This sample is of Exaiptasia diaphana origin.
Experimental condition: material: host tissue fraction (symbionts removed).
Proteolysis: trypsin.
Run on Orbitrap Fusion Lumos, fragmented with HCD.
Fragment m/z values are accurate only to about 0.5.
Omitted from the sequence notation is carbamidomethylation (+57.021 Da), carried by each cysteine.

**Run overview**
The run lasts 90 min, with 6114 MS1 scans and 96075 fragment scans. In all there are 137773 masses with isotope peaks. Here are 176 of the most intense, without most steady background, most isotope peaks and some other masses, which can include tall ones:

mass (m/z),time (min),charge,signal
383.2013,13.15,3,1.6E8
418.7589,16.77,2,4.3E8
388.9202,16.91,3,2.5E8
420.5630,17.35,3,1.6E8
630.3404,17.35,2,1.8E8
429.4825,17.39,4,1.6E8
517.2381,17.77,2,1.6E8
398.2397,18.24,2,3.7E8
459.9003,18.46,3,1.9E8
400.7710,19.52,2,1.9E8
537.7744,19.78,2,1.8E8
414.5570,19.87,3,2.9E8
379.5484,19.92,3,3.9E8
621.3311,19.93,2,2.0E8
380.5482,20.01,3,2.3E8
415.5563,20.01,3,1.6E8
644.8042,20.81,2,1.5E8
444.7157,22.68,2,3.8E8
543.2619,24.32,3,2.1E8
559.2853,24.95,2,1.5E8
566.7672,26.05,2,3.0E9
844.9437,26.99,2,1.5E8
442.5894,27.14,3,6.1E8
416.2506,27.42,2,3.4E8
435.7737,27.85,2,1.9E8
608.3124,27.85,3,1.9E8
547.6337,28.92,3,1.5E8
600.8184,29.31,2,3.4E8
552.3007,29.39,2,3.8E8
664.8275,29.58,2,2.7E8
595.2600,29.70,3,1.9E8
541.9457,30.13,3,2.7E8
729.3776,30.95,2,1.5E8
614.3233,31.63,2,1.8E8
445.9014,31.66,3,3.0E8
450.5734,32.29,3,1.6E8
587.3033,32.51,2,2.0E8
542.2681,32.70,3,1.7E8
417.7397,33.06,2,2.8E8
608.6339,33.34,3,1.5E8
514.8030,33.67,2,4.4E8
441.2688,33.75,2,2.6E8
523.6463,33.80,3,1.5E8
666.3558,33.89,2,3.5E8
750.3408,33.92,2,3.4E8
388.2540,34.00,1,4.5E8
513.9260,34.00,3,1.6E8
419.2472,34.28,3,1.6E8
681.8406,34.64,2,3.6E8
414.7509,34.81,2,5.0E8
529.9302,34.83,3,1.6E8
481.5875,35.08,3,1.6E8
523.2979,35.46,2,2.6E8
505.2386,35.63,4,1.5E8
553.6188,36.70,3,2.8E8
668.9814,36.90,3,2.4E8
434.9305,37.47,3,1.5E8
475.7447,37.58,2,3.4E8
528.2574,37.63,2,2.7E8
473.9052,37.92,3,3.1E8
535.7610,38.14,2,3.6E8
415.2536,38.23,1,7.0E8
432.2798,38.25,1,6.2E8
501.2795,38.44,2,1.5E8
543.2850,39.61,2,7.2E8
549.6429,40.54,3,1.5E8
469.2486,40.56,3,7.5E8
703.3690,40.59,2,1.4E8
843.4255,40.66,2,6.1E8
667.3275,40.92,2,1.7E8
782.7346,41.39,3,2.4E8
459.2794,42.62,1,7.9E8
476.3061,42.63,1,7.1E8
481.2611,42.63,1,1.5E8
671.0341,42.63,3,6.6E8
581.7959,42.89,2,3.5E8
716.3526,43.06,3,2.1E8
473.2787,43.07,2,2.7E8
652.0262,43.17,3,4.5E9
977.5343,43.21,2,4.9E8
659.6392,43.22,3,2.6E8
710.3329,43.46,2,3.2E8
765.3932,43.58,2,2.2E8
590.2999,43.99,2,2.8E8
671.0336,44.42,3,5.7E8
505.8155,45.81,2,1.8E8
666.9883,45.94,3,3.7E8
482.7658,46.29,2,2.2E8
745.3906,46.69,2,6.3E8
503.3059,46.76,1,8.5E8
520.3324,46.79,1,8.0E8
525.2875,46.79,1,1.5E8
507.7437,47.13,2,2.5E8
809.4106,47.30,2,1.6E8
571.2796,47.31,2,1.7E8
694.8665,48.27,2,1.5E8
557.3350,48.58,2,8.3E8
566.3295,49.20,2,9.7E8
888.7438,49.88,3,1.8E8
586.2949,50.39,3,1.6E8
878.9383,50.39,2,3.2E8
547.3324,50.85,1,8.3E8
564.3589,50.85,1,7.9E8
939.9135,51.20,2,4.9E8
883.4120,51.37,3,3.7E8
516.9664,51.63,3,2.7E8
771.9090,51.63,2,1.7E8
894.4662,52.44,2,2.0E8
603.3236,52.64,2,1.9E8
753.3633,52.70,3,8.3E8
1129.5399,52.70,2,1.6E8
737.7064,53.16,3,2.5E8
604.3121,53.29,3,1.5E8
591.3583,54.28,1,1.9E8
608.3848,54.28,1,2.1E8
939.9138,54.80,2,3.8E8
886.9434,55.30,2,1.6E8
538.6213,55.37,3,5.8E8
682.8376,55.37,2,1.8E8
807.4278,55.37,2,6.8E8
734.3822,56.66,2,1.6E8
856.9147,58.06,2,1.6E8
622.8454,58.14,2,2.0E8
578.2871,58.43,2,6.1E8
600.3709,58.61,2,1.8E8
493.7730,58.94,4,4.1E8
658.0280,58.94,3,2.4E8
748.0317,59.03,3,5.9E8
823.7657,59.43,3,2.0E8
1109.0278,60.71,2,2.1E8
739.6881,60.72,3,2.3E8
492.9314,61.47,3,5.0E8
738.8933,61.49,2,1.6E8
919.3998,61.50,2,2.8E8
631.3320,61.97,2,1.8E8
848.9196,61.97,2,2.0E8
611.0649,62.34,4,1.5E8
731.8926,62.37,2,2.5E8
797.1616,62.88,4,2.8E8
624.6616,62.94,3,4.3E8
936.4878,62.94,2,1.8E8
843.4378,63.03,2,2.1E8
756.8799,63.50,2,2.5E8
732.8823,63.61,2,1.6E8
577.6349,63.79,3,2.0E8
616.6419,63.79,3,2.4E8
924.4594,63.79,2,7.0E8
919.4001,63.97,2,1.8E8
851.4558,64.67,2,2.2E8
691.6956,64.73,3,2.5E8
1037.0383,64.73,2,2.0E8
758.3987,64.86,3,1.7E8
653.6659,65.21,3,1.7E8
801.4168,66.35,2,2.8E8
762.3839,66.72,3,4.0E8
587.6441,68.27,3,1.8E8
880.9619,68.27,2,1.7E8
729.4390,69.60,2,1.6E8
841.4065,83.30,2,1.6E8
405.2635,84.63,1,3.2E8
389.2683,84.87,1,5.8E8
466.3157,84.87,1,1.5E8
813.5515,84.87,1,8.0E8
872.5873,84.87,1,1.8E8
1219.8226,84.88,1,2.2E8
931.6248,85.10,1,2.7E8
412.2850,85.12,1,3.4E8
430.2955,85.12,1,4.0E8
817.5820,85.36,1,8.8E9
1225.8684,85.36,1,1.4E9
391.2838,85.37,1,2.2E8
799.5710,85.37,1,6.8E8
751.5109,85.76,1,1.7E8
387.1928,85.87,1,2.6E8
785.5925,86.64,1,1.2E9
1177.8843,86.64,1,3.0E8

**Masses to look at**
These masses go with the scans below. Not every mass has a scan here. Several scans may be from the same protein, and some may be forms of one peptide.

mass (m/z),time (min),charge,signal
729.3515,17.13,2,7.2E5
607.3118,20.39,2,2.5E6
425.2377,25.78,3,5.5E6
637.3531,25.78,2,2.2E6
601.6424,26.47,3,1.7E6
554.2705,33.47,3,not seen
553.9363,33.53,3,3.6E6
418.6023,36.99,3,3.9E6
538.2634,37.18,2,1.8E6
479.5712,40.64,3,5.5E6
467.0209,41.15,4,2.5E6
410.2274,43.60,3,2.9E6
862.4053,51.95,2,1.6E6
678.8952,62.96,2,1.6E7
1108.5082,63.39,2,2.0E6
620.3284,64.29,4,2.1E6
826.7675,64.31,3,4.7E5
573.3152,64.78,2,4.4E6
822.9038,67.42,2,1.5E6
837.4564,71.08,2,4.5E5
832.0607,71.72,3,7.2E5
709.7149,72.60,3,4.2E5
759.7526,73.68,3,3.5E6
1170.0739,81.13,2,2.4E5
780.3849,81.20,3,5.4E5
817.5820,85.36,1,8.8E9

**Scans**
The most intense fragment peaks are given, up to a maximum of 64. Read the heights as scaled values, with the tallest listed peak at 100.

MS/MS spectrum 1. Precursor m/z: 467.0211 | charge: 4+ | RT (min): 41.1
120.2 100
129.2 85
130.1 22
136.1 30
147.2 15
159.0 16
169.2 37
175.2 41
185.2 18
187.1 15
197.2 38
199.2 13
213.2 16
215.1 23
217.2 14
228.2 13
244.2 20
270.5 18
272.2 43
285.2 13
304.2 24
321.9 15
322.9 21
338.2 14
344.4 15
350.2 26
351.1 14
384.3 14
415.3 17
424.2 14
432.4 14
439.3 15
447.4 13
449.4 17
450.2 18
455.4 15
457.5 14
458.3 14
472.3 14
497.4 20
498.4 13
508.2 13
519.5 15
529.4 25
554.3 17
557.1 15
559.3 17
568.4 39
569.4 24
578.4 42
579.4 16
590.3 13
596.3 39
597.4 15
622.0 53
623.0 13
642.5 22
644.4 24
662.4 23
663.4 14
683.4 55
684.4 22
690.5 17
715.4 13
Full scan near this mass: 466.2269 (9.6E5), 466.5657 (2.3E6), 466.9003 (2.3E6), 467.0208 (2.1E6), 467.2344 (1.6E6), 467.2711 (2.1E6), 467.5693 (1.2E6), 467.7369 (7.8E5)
Peak identities:
175.2 y1
272.2 y2
529.4 y4
642.5 y5
622.0 y10++
197.2 b2
424.2 b4
169.2 a2
120.2 F immonium
Best candidate: PVLNAKPNFEILKEPR 99%
From: MARVEL domain-containing protein (A0A913X3K5)

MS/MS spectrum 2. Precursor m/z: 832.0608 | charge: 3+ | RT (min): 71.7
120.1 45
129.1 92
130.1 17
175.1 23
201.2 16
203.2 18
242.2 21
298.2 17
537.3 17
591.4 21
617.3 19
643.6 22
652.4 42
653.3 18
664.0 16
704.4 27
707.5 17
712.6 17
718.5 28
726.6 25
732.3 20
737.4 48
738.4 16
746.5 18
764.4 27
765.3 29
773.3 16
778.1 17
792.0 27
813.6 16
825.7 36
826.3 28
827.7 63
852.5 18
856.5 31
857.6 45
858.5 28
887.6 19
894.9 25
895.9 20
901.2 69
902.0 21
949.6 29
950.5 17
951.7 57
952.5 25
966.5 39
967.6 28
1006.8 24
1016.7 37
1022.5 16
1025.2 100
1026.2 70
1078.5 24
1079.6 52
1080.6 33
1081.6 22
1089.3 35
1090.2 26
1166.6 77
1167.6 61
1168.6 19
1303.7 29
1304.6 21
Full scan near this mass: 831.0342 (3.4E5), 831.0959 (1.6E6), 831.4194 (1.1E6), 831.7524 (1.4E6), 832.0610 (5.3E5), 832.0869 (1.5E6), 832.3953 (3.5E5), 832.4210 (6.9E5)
Peak identities: no ion series assigned
Best candidate: no peptide assigned

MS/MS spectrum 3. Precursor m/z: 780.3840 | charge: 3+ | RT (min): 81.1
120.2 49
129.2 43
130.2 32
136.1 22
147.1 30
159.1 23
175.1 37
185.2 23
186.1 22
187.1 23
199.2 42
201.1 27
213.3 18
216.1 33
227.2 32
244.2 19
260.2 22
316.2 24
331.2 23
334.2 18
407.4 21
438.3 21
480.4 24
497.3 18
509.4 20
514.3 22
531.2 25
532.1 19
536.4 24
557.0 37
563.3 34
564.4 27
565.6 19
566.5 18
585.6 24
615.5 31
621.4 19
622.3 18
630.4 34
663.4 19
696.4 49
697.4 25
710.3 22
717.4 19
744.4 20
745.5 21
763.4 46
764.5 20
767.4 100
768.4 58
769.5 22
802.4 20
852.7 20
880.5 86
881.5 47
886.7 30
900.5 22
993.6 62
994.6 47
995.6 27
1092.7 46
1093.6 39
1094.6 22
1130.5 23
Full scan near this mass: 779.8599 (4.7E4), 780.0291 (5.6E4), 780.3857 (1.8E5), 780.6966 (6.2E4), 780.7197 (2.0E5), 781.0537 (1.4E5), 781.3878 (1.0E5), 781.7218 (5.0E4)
Peak identities:
147.1 y1
260.2 y2
407.4 y3
536.4 y4
696.4 y5
767.4 y6
880.5 y7
993.6 y8
497.3 y8++
1092.7 y9
216.1 b2
331.2 b3
531.2 b5
630.4 b6
802.4 b8
129.2 y1-H2O
514.3 b5-NH3
1130.5 b12-H2O
615.5 b13-H2O++
120.2 F immonium
697.4 y5 iso1
768.4 y6 iso1
881.5 y7 iso1
994.6 y8 iso1
1093.6 y9 iso1
Best candidate: SQDAEVGDGTTSVVLLACEFLK 99%
From: CCT-eta (A0A913X7P6)

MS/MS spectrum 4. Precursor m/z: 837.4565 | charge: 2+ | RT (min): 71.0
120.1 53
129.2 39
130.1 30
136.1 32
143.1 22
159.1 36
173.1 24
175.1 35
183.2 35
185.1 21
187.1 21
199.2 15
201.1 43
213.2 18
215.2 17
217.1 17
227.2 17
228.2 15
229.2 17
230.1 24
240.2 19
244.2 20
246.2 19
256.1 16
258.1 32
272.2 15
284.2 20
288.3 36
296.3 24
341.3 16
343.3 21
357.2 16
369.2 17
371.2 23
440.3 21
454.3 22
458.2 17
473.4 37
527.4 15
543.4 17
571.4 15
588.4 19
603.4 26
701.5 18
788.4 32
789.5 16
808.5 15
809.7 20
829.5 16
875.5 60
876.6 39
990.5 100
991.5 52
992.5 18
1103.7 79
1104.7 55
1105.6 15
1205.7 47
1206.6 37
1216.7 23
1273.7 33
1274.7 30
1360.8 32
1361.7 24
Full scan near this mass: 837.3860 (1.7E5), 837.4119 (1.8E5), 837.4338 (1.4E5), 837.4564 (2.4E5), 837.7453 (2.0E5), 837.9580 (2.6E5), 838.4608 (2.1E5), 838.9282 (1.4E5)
Peak identities:
175.1 y1
246.2 y2
473.4 y4
588.4 y5
701.5 y6
788.4 y7
875.5 y8
990.5 y9
1103.7 y10
1216.7 y11
1273.7 y12
1360.8 y13
201.1 b2
458.2 b5
571.4 b6
229.2 y2-NH3
341.3 y3-H2O
183.2 b2-H2O
296.3 b3-H2O
440.3 b5-H2O
173.1 a2
543.4 a6
789.5 y7 iso1
876.6 y8 iso1
991.5 y9 iso1
1104.7 y10 iso1
1274.7 y12 iso1
1361.7 y13 iso1
Best candidate: VTLSGLLDSSIDNLAR 99%
From: Uncharacterized protein (A0A913WRS3)

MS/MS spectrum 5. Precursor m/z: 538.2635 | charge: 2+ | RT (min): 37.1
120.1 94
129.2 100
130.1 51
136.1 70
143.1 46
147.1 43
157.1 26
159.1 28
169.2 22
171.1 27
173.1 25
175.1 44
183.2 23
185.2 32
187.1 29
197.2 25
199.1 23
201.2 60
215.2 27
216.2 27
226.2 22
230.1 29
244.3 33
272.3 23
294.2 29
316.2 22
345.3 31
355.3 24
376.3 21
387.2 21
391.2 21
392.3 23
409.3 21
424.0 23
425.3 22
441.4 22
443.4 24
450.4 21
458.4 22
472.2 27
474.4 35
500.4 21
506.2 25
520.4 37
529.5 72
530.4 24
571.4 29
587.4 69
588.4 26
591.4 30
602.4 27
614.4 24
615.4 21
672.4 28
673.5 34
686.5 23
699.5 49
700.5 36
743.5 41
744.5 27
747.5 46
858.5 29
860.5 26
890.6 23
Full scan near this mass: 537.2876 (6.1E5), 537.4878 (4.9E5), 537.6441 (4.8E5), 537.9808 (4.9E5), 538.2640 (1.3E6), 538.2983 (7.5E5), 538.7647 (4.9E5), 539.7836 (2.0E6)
Peak identities:
147.1 y1
294.2 y2
571.4 y4
672.4 y5
743.5 y6
890.6 y7
474.4 y8++
129.2 y1-H2O
169.2 b2-NH3
316.2 b3-NH3
387.2 b4-NH3
602.4 b6-NH3
529.5 precursor-H2O++
120.1 F immonium
136.1 Y immonium
Best candidate: QGFATNYFK 98%
From: Glycoside hydrolase family 5 domain-containing protein (A0A913YJH3)

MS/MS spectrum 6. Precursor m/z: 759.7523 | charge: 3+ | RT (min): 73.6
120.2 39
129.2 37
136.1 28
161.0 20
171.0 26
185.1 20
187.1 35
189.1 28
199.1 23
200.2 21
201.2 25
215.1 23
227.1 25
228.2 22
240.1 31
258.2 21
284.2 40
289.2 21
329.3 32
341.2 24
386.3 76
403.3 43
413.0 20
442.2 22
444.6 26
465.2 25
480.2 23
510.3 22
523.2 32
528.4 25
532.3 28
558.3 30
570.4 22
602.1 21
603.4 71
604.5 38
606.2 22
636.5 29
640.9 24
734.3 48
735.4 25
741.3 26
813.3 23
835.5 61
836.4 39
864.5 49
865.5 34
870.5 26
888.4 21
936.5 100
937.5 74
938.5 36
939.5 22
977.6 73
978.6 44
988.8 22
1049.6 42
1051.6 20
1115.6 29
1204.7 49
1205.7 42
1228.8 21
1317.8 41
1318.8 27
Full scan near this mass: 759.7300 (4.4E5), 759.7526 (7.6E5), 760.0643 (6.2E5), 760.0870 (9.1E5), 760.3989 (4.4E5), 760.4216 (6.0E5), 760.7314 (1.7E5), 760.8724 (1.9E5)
Peak identities:
289.2 y3
386.3 y4
523.2 y5
636.5 y6
864.5 y8
977.6 y9
1204.7 y11
1317.8 y12
888.4 y17++
988.8 y19++
189.1 b2
129.2 y1-H2O
201.2 y2-NH3
171.0 b2-H2O
284.2 b3-H2O
528.4 b11-H2O++
161.0 a2
865.5 y8 iso1
978.6 y9 iso1
1205.7 y11 iso1
1318.8 y12 iso1
Best candidate: STISNDGATIINLLDIIHPAAK 99%
From: CCT-eta (A0A913X7P6)

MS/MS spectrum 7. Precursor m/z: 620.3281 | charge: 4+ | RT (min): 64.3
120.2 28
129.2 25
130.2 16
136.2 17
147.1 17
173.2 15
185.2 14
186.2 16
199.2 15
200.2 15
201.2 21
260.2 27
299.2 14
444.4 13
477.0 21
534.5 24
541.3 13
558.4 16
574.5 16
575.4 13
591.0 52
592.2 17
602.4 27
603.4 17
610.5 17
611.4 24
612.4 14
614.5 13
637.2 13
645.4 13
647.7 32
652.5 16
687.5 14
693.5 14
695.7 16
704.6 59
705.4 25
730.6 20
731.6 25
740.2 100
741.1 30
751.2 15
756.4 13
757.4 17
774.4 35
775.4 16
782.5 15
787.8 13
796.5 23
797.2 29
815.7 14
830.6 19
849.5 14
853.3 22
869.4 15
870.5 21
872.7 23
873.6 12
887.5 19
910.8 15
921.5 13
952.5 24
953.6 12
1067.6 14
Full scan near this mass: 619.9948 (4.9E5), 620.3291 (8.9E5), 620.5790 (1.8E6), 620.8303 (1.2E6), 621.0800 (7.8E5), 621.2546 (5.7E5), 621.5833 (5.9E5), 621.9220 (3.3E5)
Peak identities:
147.1 y1
260.2 y2
645.4 y5
782.5 y6
952.5 y8
477.0 y8++
1067.6 y9
534.5 y9++
591.0 y10++
647.7 y11++
704.6 y12++
740.2 y13++
796.5 y14++
853.3 y15++
910.8 y16++
201.2 b2
558.4 b5
774.4 b7
887.5 b8
541.3 b5-NH3
756.4 b7-H2O
869.4 b8-H2O
870.5 b8-NH3
173.2 a2
444.4 b4 or b8++
775.4 b7 iso1
953.6 y8 iso1
Best candidate: LSENNTDLLANLLDGIHRNDLK 99%
From: Uncharacterized protein (A0A913X6P7)

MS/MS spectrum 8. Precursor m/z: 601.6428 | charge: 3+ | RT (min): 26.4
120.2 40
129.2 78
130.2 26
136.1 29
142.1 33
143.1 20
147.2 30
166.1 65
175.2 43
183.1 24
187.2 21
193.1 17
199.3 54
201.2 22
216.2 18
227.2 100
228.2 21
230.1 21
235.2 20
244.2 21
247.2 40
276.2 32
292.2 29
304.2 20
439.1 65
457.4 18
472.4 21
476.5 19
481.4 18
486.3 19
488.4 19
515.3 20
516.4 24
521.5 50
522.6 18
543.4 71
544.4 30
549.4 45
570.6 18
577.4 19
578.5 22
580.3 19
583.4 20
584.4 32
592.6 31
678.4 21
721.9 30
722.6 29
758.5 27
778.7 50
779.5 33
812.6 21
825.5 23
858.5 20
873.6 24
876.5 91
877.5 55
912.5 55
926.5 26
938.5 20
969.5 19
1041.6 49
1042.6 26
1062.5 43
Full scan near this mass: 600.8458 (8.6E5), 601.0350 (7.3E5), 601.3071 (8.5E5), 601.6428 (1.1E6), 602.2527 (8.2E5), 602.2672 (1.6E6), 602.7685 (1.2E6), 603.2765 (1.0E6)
Peak identities: no ion series assigned
Best candidate: none found

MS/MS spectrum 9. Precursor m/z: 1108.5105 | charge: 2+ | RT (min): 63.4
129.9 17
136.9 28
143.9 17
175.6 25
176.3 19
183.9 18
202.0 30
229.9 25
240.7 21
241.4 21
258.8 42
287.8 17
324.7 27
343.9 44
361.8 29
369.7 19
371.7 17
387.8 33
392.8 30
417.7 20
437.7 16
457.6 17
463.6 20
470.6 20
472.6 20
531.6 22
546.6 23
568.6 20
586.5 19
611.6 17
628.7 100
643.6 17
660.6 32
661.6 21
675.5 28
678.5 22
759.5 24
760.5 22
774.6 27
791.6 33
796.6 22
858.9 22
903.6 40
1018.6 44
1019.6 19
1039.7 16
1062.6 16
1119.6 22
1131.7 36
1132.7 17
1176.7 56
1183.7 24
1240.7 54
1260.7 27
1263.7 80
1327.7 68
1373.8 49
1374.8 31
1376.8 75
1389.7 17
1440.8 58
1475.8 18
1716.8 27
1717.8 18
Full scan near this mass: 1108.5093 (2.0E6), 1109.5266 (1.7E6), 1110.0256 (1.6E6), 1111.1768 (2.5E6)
Peak identities:
675.5 y5
774.6 y6
903.6 y7
1018.6 y8
1131.7 y9
1260.7 y10
1389.7 y11
1716.8 y14
1019.6 y8 iso1
1132.7 y9 iso1
1717.8 y14 iso1
Best candidate: LSGIEPDDEELDEVEELER 90%
From: SAP domain-containing protein (A0A913XTY0)

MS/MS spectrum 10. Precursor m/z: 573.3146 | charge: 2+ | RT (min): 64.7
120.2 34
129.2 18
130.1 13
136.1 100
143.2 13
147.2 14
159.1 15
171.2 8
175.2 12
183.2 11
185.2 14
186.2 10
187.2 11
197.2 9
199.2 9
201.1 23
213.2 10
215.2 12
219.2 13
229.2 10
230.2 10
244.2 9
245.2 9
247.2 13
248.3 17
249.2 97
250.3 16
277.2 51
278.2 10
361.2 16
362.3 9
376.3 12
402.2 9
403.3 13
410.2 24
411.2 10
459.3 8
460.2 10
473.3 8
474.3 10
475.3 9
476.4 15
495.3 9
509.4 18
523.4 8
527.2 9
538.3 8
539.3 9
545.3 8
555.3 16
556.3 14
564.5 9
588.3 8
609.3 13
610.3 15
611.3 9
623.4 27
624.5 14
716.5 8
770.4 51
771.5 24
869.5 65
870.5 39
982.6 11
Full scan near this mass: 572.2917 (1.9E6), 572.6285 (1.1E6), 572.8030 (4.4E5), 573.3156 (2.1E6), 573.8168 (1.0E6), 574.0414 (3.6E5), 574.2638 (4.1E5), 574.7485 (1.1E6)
Peak identities:
147.2 y1
248.3 y2
361.2 y3
476.4 y4
623.4 y5
770.4 y6
869.5 y7
982.6 y8
277.2 b2
376.3 b3
523.4 b4
129.2 y1-H2O
459.3 y4-NH3
249.2 a2
564.5 precursor-H2O++
120.2 F immonium
624.5 y5 iso1
771.5 y6 iso1
870.5 y7 iso1
Best candidate: YLVFFDITK 99%
From: Choline transporter-like protein (A0A913Y9E9)

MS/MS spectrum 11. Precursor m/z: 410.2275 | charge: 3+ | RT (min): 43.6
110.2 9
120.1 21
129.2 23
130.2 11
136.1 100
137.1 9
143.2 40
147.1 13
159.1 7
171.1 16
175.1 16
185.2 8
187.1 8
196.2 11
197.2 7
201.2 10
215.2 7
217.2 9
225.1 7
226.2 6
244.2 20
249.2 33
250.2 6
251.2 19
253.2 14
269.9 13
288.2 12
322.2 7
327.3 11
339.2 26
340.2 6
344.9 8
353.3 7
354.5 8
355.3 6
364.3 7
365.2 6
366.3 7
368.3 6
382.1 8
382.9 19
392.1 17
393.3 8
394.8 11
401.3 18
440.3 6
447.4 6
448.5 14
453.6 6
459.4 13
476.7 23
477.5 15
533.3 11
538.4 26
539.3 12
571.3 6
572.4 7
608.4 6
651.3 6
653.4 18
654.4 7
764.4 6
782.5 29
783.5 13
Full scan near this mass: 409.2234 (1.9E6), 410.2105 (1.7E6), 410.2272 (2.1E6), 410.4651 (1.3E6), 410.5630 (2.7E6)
Peak identities:
175.1 y1
288.2 y2
401.3 y3
201.2 y3++
538.4 y4
269.9 y4++
653.4 y5
327.3 y5++
782.5 y6
392.1 y6++
448.5 y7++
476.7 y8++
533.3 y9++
447.4 b4
764.4 y6-H2O
382.9 y6-H2O++
249.2 a2
110.2 H immonium
136.1 Y immonium
539.3 y4 iso1
654.4 y5 iso1
783.5 y6 iso1
Best candidate: YLGLEDHILR 99%
From: Uncharacterized protein (A0A913X6P7)

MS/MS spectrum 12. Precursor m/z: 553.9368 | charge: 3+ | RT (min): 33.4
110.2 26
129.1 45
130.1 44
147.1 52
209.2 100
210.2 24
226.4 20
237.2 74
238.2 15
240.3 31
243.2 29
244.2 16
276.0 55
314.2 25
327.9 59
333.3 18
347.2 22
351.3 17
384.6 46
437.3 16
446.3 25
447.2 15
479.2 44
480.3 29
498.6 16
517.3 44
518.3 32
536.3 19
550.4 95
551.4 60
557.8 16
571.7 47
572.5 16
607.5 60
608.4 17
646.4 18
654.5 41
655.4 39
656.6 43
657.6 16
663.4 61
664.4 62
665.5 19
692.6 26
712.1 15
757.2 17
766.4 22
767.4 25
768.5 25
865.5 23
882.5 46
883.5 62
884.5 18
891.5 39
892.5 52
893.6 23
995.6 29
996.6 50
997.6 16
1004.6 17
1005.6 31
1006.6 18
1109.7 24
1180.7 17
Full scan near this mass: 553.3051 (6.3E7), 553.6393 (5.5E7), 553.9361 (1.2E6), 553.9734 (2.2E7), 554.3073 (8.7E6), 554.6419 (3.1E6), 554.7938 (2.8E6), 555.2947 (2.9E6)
Peak identities:
147.1 y1
347.2 y3
607.5 y5
664.4 y6
891.5 y8
517.3 b5
882.5 b8
996.6 b9
498.6 b9++
129.1 y1-H2O
646.4 y6-H2O
314.2 b3-NH3
446.3 b4 or y8++
110.2 H immonium
608.4 y5 iso1
997.6 b9 iso1
Best candidate: NESDADHLNGFLLSK 90% or QDVHASELNDLGSFK 5%

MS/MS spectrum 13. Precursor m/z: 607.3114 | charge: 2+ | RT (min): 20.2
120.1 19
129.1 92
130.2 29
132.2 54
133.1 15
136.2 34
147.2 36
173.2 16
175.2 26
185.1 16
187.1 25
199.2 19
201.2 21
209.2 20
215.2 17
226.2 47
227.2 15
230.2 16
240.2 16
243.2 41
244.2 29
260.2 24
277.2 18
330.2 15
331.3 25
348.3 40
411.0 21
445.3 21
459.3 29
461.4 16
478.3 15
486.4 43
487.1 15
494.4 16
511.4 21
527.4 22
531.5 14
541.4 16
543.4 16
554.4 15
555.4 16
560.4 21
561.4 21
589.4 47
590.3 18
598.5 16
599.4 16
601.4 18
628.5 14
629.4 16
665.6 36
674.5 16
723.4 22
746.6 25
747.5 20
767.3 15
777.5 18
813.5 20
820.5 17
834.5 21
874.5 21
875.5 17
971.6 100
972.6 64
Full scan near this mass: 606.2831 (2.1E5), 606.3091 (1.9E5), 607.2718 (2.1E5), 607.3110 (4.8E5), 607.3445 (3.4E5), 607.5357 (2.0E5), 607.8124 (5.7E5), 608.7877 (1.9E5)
Peak identities:
147.2 y1
445.3 y4
560.4 y5
330.2 y6++
746.6 y7
874.5 y9
971.6 y10
486.4 y10++
243.2 b2
555.4 b6
129.1 y1-H2O
201.2 y2-NH3
543.4 y5-NH3
226.2 b2-NH3
215.2 a2
598.5 precursor-H2O++
972.6 y10 iso1
Best candidate: NQPGASVDLNAK 99%
From: Choline transporter-like protein (A0A913Y9E9)

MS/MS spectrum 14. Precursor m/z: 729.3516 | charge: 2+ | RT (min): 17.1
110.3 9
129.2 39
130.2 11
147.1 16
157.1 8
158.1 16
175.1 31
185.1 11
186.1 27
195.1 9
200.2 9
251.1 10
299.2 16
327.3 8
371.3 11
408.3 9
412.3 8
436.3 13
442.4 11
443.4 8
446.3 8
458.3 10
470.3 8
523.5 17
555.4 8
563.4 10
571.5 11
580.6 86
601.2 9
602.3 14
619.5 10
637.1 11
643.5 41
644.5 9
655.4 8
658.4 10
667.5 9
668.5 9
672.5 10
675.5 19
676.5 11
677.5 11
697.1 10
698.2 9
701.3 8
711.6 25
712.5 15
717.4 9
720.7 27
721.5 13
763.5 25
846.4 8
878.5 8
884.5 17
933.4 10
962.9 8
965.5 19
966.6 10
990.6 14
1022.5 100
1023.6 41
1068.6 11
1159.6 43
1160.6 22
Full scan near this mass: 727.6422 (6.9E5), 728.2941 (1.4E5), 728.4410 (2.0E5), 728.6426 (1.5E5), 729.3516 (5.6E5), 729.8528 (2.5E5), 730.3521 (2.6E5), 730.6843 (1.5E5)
Peak identities:
175.1 y1
676.5 y6
763.5 y7
965.5 y9
1022.5 y10
1159.6 y11
580.6 y11++
637.1 y12++
672.5 y13++
186.1 b2
299.2 b3
436.3 b4
157.1 y1-H2O
408.3 a4
158.1 a2 or y1-NH3
563.4 y5 or b6-NH3
720.7 precursor-H2O++
110.3 H immonium
966.6 y9 iso1
1023.6 y10 iso1
1160.6 y11 iso1
Best candidate: NALHGSDSITSAER 99%
From: Nucleoside diphosphate kinase homolog 5 (A0A913WTJ3)

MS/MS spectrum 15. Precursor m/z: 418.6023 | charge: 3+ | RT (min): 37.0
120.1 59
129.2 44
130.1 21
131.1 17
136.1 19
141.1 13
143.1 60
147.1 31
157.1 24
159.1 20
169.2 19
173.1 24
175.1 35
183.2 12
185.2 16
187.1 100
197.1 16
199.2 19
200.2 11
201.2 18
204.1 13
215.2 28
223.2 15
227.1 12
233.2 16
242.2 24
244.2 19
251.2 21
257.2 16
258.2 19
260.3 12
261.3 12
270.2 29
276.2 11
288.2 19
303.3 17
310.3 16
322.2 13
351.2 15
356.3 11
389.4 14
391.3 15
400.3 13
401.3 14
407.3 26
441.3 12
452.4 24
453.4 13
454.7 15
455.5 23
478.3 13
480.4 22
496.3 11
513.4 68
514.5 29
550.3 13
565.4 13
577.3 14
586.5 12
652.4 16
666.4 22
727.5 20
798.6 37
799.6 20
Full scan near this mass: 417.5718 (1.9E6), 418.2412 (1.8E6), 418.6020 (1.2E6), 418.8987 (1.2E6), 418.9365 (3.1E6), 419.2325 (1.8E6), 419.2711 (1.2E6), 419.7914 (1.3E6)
Peak identities:
175.1 y1
303.3 y2
513.4 y4
727.5 y6
798.6 y7
215.2 b2
157.1 y1-H2O
496.3 y4-NH3
197.1 b2-H2O
310.3 b3-H2O
187.1 a2
514.5 y4 iso1
799.6 y7 iso1
Best candidate: TLLQATIPIKR 90%
From: Uncharacterized protein (A0A913WPL7)

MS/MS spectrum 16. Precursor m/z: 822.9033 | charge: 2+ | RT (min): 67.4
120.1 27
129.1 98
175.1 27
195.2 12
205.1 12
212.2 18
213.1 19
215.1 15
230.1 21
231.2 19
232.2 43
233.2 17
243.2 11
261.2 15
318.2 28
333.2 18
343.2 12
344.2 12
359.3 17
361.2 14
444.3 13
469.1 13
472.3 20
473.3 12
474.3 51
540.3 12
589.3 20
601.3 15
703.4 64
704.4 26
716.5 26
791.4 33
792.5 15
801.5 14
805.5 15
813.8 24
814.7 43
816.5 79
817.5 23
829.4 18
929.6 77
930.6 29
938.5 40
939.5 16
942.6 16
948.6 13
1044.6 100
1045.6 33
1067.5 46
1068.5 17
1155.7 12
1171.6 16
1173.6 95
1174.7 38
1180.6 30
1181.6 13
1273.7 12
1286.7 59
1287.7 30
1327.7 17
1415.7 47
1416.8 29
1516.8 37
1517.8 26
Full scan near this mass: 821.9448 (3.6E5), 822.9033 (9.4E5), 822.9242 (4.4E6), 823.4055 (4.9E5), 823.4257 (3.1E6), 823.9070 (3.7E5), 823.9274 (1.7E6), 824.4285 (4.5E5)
Peak identities:
175.1 y1
333.2 y3
704.4 y7
791.4 y8
938.5 y9
1067.5 y10
1180.6 y11
1327.7 y12
205.1 b2
318.2 b3
813.8 precursor-H2O++
120.1 F immonium
792.5 y8 iso1
939.5 y9 iso1
1068.5 y10 iso1
1181.6 y11 iso1
Best candidate: GFIFLEFSNAADASR 98%
From: Eukaryotic translation initiation factor 3 subunit B (A0A913XG79)

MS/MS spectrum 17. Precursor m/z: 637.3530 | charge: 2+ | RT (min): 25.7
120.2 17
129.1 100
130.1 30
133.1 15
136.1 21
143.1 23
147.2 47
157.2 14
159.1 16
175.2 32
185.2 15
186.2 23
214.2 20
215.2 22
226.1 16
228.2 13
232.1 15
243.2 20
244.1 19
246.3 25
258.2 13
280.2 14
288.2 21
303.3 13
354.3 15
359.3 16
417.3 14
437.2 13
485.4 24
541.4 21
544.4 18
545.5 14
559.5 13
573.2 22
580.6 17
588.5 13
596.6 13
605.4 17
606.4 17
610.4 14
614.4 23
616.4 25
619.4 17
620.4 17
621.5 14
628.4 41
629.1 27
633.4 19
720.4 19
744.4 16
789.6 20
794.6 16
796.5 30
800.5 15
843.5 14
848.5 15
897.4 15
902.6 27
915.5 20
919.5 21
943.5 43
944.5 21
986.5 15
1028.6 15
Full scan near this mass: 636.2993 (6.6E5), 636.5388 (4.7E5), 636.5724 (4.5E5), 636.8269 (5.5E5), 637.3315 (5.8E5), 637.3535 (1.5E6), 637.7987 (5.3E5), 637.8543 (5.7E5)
Peak identities:
147.2 y1
246.3 y2
359.3 y3
559.5 y5
789.6 y7
902.6 y8
544.4 y10++
244.1 b3
485.4 b5
915.5 b9
1028.6 b10
129.1 y1-H2O
541.4 y5-H2O
226.1 b3-H2O
354.3 b4-H2O
897.4 b9-H2O
159.1 a2
628.4 precursor-H2O++
Best candidate: EGGKLDDTVLVK 99%
From: T-complex protein 1 subunit epsilon (A0A913X4F7)

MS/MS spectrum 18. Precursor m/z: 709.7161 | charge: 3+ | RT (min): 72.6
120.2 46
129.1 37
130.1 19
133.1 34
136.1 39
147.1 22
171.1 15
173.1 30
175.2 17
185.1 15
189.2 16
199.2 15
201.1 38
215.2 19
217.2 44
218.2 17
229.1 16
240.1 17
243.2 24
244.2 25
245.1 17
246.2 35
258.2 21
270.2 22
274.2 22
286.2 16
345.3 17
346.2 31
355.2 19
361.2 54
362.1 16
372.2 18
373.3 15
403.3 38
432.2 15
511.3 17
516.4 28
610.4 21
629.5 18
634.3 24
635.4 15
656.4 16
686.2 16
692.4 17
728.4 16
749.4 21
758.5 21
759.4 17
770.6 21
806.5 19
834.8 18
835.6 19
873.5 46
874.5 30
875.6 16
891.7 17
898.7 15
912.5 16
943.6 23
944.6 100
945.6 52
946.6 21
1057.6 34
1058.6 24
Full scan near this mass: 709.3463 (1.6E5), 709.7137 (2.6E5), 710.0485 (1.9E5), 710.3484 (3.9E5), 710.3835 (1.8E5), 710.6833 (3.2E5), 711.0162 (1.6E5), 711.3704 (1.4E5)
Peak identities:
147.1 y1
749.4 y6
806.5 y7
943.6 y8
770.6 y13++
891.7 y15++
217.2 b2
346.2 b3
129.1 y1-H2O
258.2 y2-NH3
199.2 b2-H2O
189.2 a2
120.2 F immonium
Best candidate: TDEIEEIILQHGFTILQK 90%
From: Nucleoside diphosphate kinase homolog 5 (A0A913WTJ3)

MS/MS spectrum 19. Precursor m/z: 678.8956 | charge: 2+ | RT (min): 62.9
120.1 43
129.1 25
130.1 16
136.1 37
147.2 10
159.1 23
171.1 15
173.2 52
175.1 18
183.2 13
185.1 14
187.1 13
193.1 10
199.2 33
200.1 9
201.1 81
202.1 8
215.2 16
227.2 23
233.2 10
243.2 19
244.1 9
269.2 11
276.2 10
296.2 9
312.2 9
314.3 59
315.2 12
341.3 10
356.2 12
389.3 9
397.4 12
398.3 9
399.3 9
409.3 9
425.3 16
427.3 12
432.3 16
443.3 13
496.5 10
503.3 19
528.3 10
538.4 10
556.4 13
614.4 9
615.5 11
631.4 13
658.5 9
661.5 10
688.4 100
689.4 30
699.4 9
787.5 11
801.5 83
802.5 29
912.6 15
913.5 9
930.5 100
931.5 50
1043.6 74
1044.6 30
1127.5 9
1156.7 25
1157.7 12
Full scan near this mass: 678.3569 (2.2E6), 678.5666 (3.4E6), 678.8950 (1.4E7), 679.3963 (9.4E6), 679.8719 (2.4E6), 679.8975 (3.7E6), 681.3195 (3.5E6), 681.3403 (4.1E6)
Peak identities:
175.1 y1
276.2 y2
389.3 y3
503.3 y4
631.4 y5
688.4 y6
801.5 y7
930.5 y8
1043.6 y9
1156.7 y10
201.1 b2
314.3 b3
427.3 b4
556.4 b5
183.2 b2-H2O
296.2 b3-H2O
409.3 b4-H2O
538.4 b5-H2O
173.2 a2
528.3 a5
689.4 y6 iso1
802.5 y7 iso1
931.5 y8 iso1
1044.6 y9 iso1
1157.7 y10 iso1
Best candidate: SLLLEIGQNLTR 99%
From: Uncharacterized protein (A0A913X6P7)

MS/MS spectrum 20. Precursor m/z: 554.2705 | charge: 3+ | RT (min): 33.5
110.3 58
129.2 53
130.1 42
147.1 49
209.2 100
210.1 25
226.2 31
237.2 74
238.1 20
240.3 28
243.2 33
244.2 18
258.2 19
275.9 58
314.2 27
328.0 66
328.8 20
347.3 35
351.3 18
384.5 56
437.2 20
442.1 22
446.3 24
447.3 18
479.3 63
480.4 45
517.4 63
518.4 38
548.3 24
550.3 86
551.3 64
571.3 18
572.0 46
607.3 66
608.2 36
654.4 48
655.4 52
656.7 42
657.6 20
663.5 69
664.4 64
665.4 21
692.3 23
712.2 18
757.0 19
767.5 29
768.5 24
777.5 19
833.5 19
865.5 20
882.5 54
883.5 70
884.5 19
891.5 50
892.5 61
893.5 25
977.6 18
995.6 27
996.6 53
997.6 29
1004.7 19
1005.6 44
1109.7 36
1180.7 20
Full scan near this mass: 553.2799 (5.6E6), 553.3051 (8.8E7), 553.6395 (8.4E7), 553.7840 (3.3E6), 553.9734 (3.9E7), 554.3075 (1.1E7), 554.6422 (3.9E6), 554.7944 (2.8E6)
Peak identities:
147.1 y1
347.3 y3
607.3 y5
891.5 y8
517.4 b5
882.5 b8
129.2 y1-H2O
314.2 b3-NH3
442.1 b8++ or y4-H2O
446.3 b4 or y8++
548.3 precursor-H2O+++
110.3 H immonium
Best candidate: NESDADHLNGFLLSK at M+1 90%

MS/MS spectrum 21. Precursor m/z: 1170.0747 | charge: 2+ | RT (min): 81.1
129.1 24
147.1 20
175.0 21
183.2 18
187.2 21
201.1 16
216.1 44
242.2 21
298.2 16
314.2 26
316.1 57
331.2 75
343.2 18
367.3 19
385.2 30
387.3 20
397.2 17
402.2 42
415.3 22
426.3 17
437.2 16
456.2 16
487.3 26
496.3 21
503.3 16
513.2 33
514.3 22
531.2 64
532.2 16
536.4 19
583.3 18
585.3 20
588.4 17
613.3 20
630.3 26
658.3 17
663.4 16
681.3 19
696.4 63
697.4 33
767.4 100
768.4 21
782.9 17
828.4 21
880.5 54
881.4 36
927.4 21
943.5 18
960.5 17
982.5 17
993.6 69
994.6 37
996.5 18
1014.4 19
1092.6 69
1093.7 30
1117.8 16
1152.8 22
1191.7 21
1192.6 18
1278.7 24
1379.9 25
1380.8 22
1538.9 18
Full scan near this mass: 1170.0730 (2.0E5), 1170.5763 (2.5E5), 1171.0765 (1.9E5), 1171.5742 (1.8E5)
Same neutral mass as scan 3, at another charge and at about the same time. Recurring here: scan 3's b6, y1, y4, y5, y6, y7, y8 and y9.
Peak identities:
147.1 y1
536.4 y4
696.4 y5
767.4 y6
880.5 y7
993.6 y8
1092.6 y9
1191.7 y10
1278.7 y11
1379.9 y12
216.1 b2
331.2 b3
402.2 b4
531.2 b5
630.3 b6
960.5 b10
129.1 y1-H2O
242.2 y2-H2O
1117.8 y21-H2O++
314.2 b3-NH3
385.2 b4-NH3
513.2 b5-H2O
613.3 b6-NH3
943.5 b10-NH3
503.3 a5
532.2 b5 iso1
697.4 y5 iso1
768.4 y6 iso1
881.4 y7 iso1
994.6 y8 iso1
1093.7 y9 iso1
1192.6 y10 iso1
1380.8 y12 iso1
Best candidate: SQDAEVGDGTTSVVLLACEFLK 99%
From: CCT-eta (A0A913X7P6)

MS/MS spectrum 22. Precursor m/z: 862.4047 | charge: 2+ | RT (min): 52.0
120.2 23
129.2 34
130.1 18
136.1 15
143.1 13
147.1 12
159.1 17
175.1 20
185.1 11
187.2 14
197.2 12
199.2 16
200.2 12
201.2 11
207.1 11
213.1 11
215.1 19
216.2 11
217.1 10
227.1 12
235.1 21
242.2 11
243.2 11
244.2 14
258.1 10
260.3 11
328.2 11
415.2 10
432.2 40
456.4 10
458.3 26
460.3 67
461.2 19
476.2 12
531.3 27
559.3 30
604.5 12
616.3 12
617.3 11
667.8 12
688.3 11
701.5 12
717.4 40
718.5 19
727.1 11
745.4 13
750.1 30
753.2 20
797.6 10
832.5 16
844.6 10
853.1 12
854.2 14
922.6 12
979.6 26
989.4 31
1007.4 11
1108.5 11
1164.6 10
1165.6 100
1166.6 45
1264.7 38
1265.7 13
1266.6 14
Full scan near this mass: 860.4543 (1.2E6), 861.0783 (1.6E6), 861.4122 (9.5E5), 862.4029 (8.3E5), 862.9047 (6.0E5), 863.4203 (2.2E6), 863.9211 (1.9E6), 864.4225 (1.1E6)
Peak identities:
175.1 y1
458.3 y4
717.4 y7
832.5 y8
979.6 y9
1108.5 y10
1165.6 y11
1264.7 y12
701.5 y13++
750.1 y14++
460.3 b4
559.3 b5
616.3 b6
745.4 b7
1007.4 b9
1266.6 b12
215.1 y2-NH3
328.2 y3-NH3
989.4 b9-H2O
432.2 a4
531.3 a5
120.2 F immonium
461.2 b4 iso1
718.5 y7 iso1
1166.6 y11 iso1
1265.7 y12 iso1
Best candidate: (pyro)-QNPHVGEFDGSDIIGR 99%
From: NADH dehydrogenase [ubiquinone] 1 alpha subcomplex subunit 11 (A0A913WVE5)

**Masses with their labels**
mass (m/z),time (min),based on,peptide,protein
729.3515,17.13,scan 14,NALHGSDSITSAER,Nucleoside diphosphate kinase homolog 5 (A0A913WTJ3)
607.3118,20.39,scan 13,NQPGASVDLNAK,Choline transporter-like protein (A0A913Y9E9)
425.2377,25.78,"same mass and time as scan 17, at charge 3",EGGKLDDTVLVK,T-complex protein 1 subunit epsilon (A0A913X4F7)
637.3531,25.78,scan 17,EGGKLDDTVLVK,T-complex protein 1 subunit epsilon (A0A913X4F7)
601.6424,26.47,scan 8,unknown,-
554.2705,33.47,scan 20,NESDADHLNGFLLSK at M+1,-
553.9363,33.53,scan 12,NESDADHLNGFLLSK,-
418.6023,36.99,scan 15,TLLQATIPIKR,Uncharacterized protein (A0A913WPL7)
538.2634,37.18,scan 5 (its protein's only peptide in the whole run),QGFATNYFK,Glycoside hydrolase family 5 domain-containing protein (A0A913YJH3) (rests on one peptide)
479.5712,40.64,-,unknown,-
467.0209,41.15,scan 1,PVLNAKPNFEILKEPR,MARVEL domain-containing protein (A0A913X3K5)
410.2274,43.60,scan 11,YLGLEDHILR,Uncharacterized protein (A0A913X6P7)
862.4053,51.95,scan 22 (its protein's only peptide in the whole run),(pyro)-QNPHVGEFDGSDIIGR,NADH dehydrogenase [ubiquinone] 1 alpha subcomplex subunit 11 (A0A913WVE5) (rests on one peptide)
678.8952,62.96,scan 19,SLLLEIGQNLTR,Uncharacterized protein (A0A913X6P7)
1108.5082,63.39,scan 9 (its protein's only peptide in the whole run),LSGIEPDDEELDEVEELER,SAP domain-containing protein (A0A913XTY0) (rests on one peptide)
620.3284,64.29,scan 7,LSENNTDLLANLLDGIHRNDLK,Uncharacterized protein (A0A913X6P7)
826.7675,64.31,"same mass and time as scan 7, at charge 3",LSENNTDLLANLLDGIHRNDLK,Uncharacterized protein (A0A913X6P7)
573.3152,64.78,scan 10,YLVFFDITK,Choline transporter-like protein (A0A913Y9E9)
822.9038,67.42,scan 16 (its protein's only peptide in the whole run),GFIFLEFSNAADASR,Eukaryotic translation initiation factor 3 subunit B (A0A913XG79) (rests on one peptide)
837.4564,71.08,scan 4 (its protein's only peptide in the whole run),VTLSGLLDSSIDNLAR,Uncharacterized protein (A0A913WRS3) (rests on one peptide)
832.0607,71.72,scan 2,unknown,-
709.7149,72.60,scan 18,TDEIEEIILQHGFTILQK,Nucleoside diphosphate kinase homolog 5 (A0A913WTJ3)
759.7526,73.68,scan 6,STISNDGATIINLLDIIHPAAK,CCT-eta (A0A913X7P6)
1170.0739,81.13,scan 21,SQDAEVGDGTTSVVLLACEFLK,CCT-eta (A0A913X7P6)
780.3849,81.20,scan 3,SQDAEVGDGTTSVVLLACEFLK,CCT-eta (A0A913X7P6)
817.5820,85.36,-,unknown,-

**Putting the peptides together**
- Scans 3, 6 and 21: 2 peptides of CCT-eta (A0A913X7P6). These scans cover residues 55-76 and 84-105 of its 321 residues.
- Scans 7, 11 and 19: 3 peptides of Uncharacterized protein (A0A913X6P7). These scans cover residues 6-17, 55-76 and 129-138 of its 541 residues.
- Scans 10 and 13: 2 peptides of Choline transporter-like protein (A0A913Y9E9). These scans cover residues 92-100 and 130-141 of its 715 residues.
- Scans 14 and 18: 2 peptides of Nucleoside diphosphate kinase homolog 5 (A0A913WTJ3). These scans cover residues 32-49 and 129-142 of its 217 residues.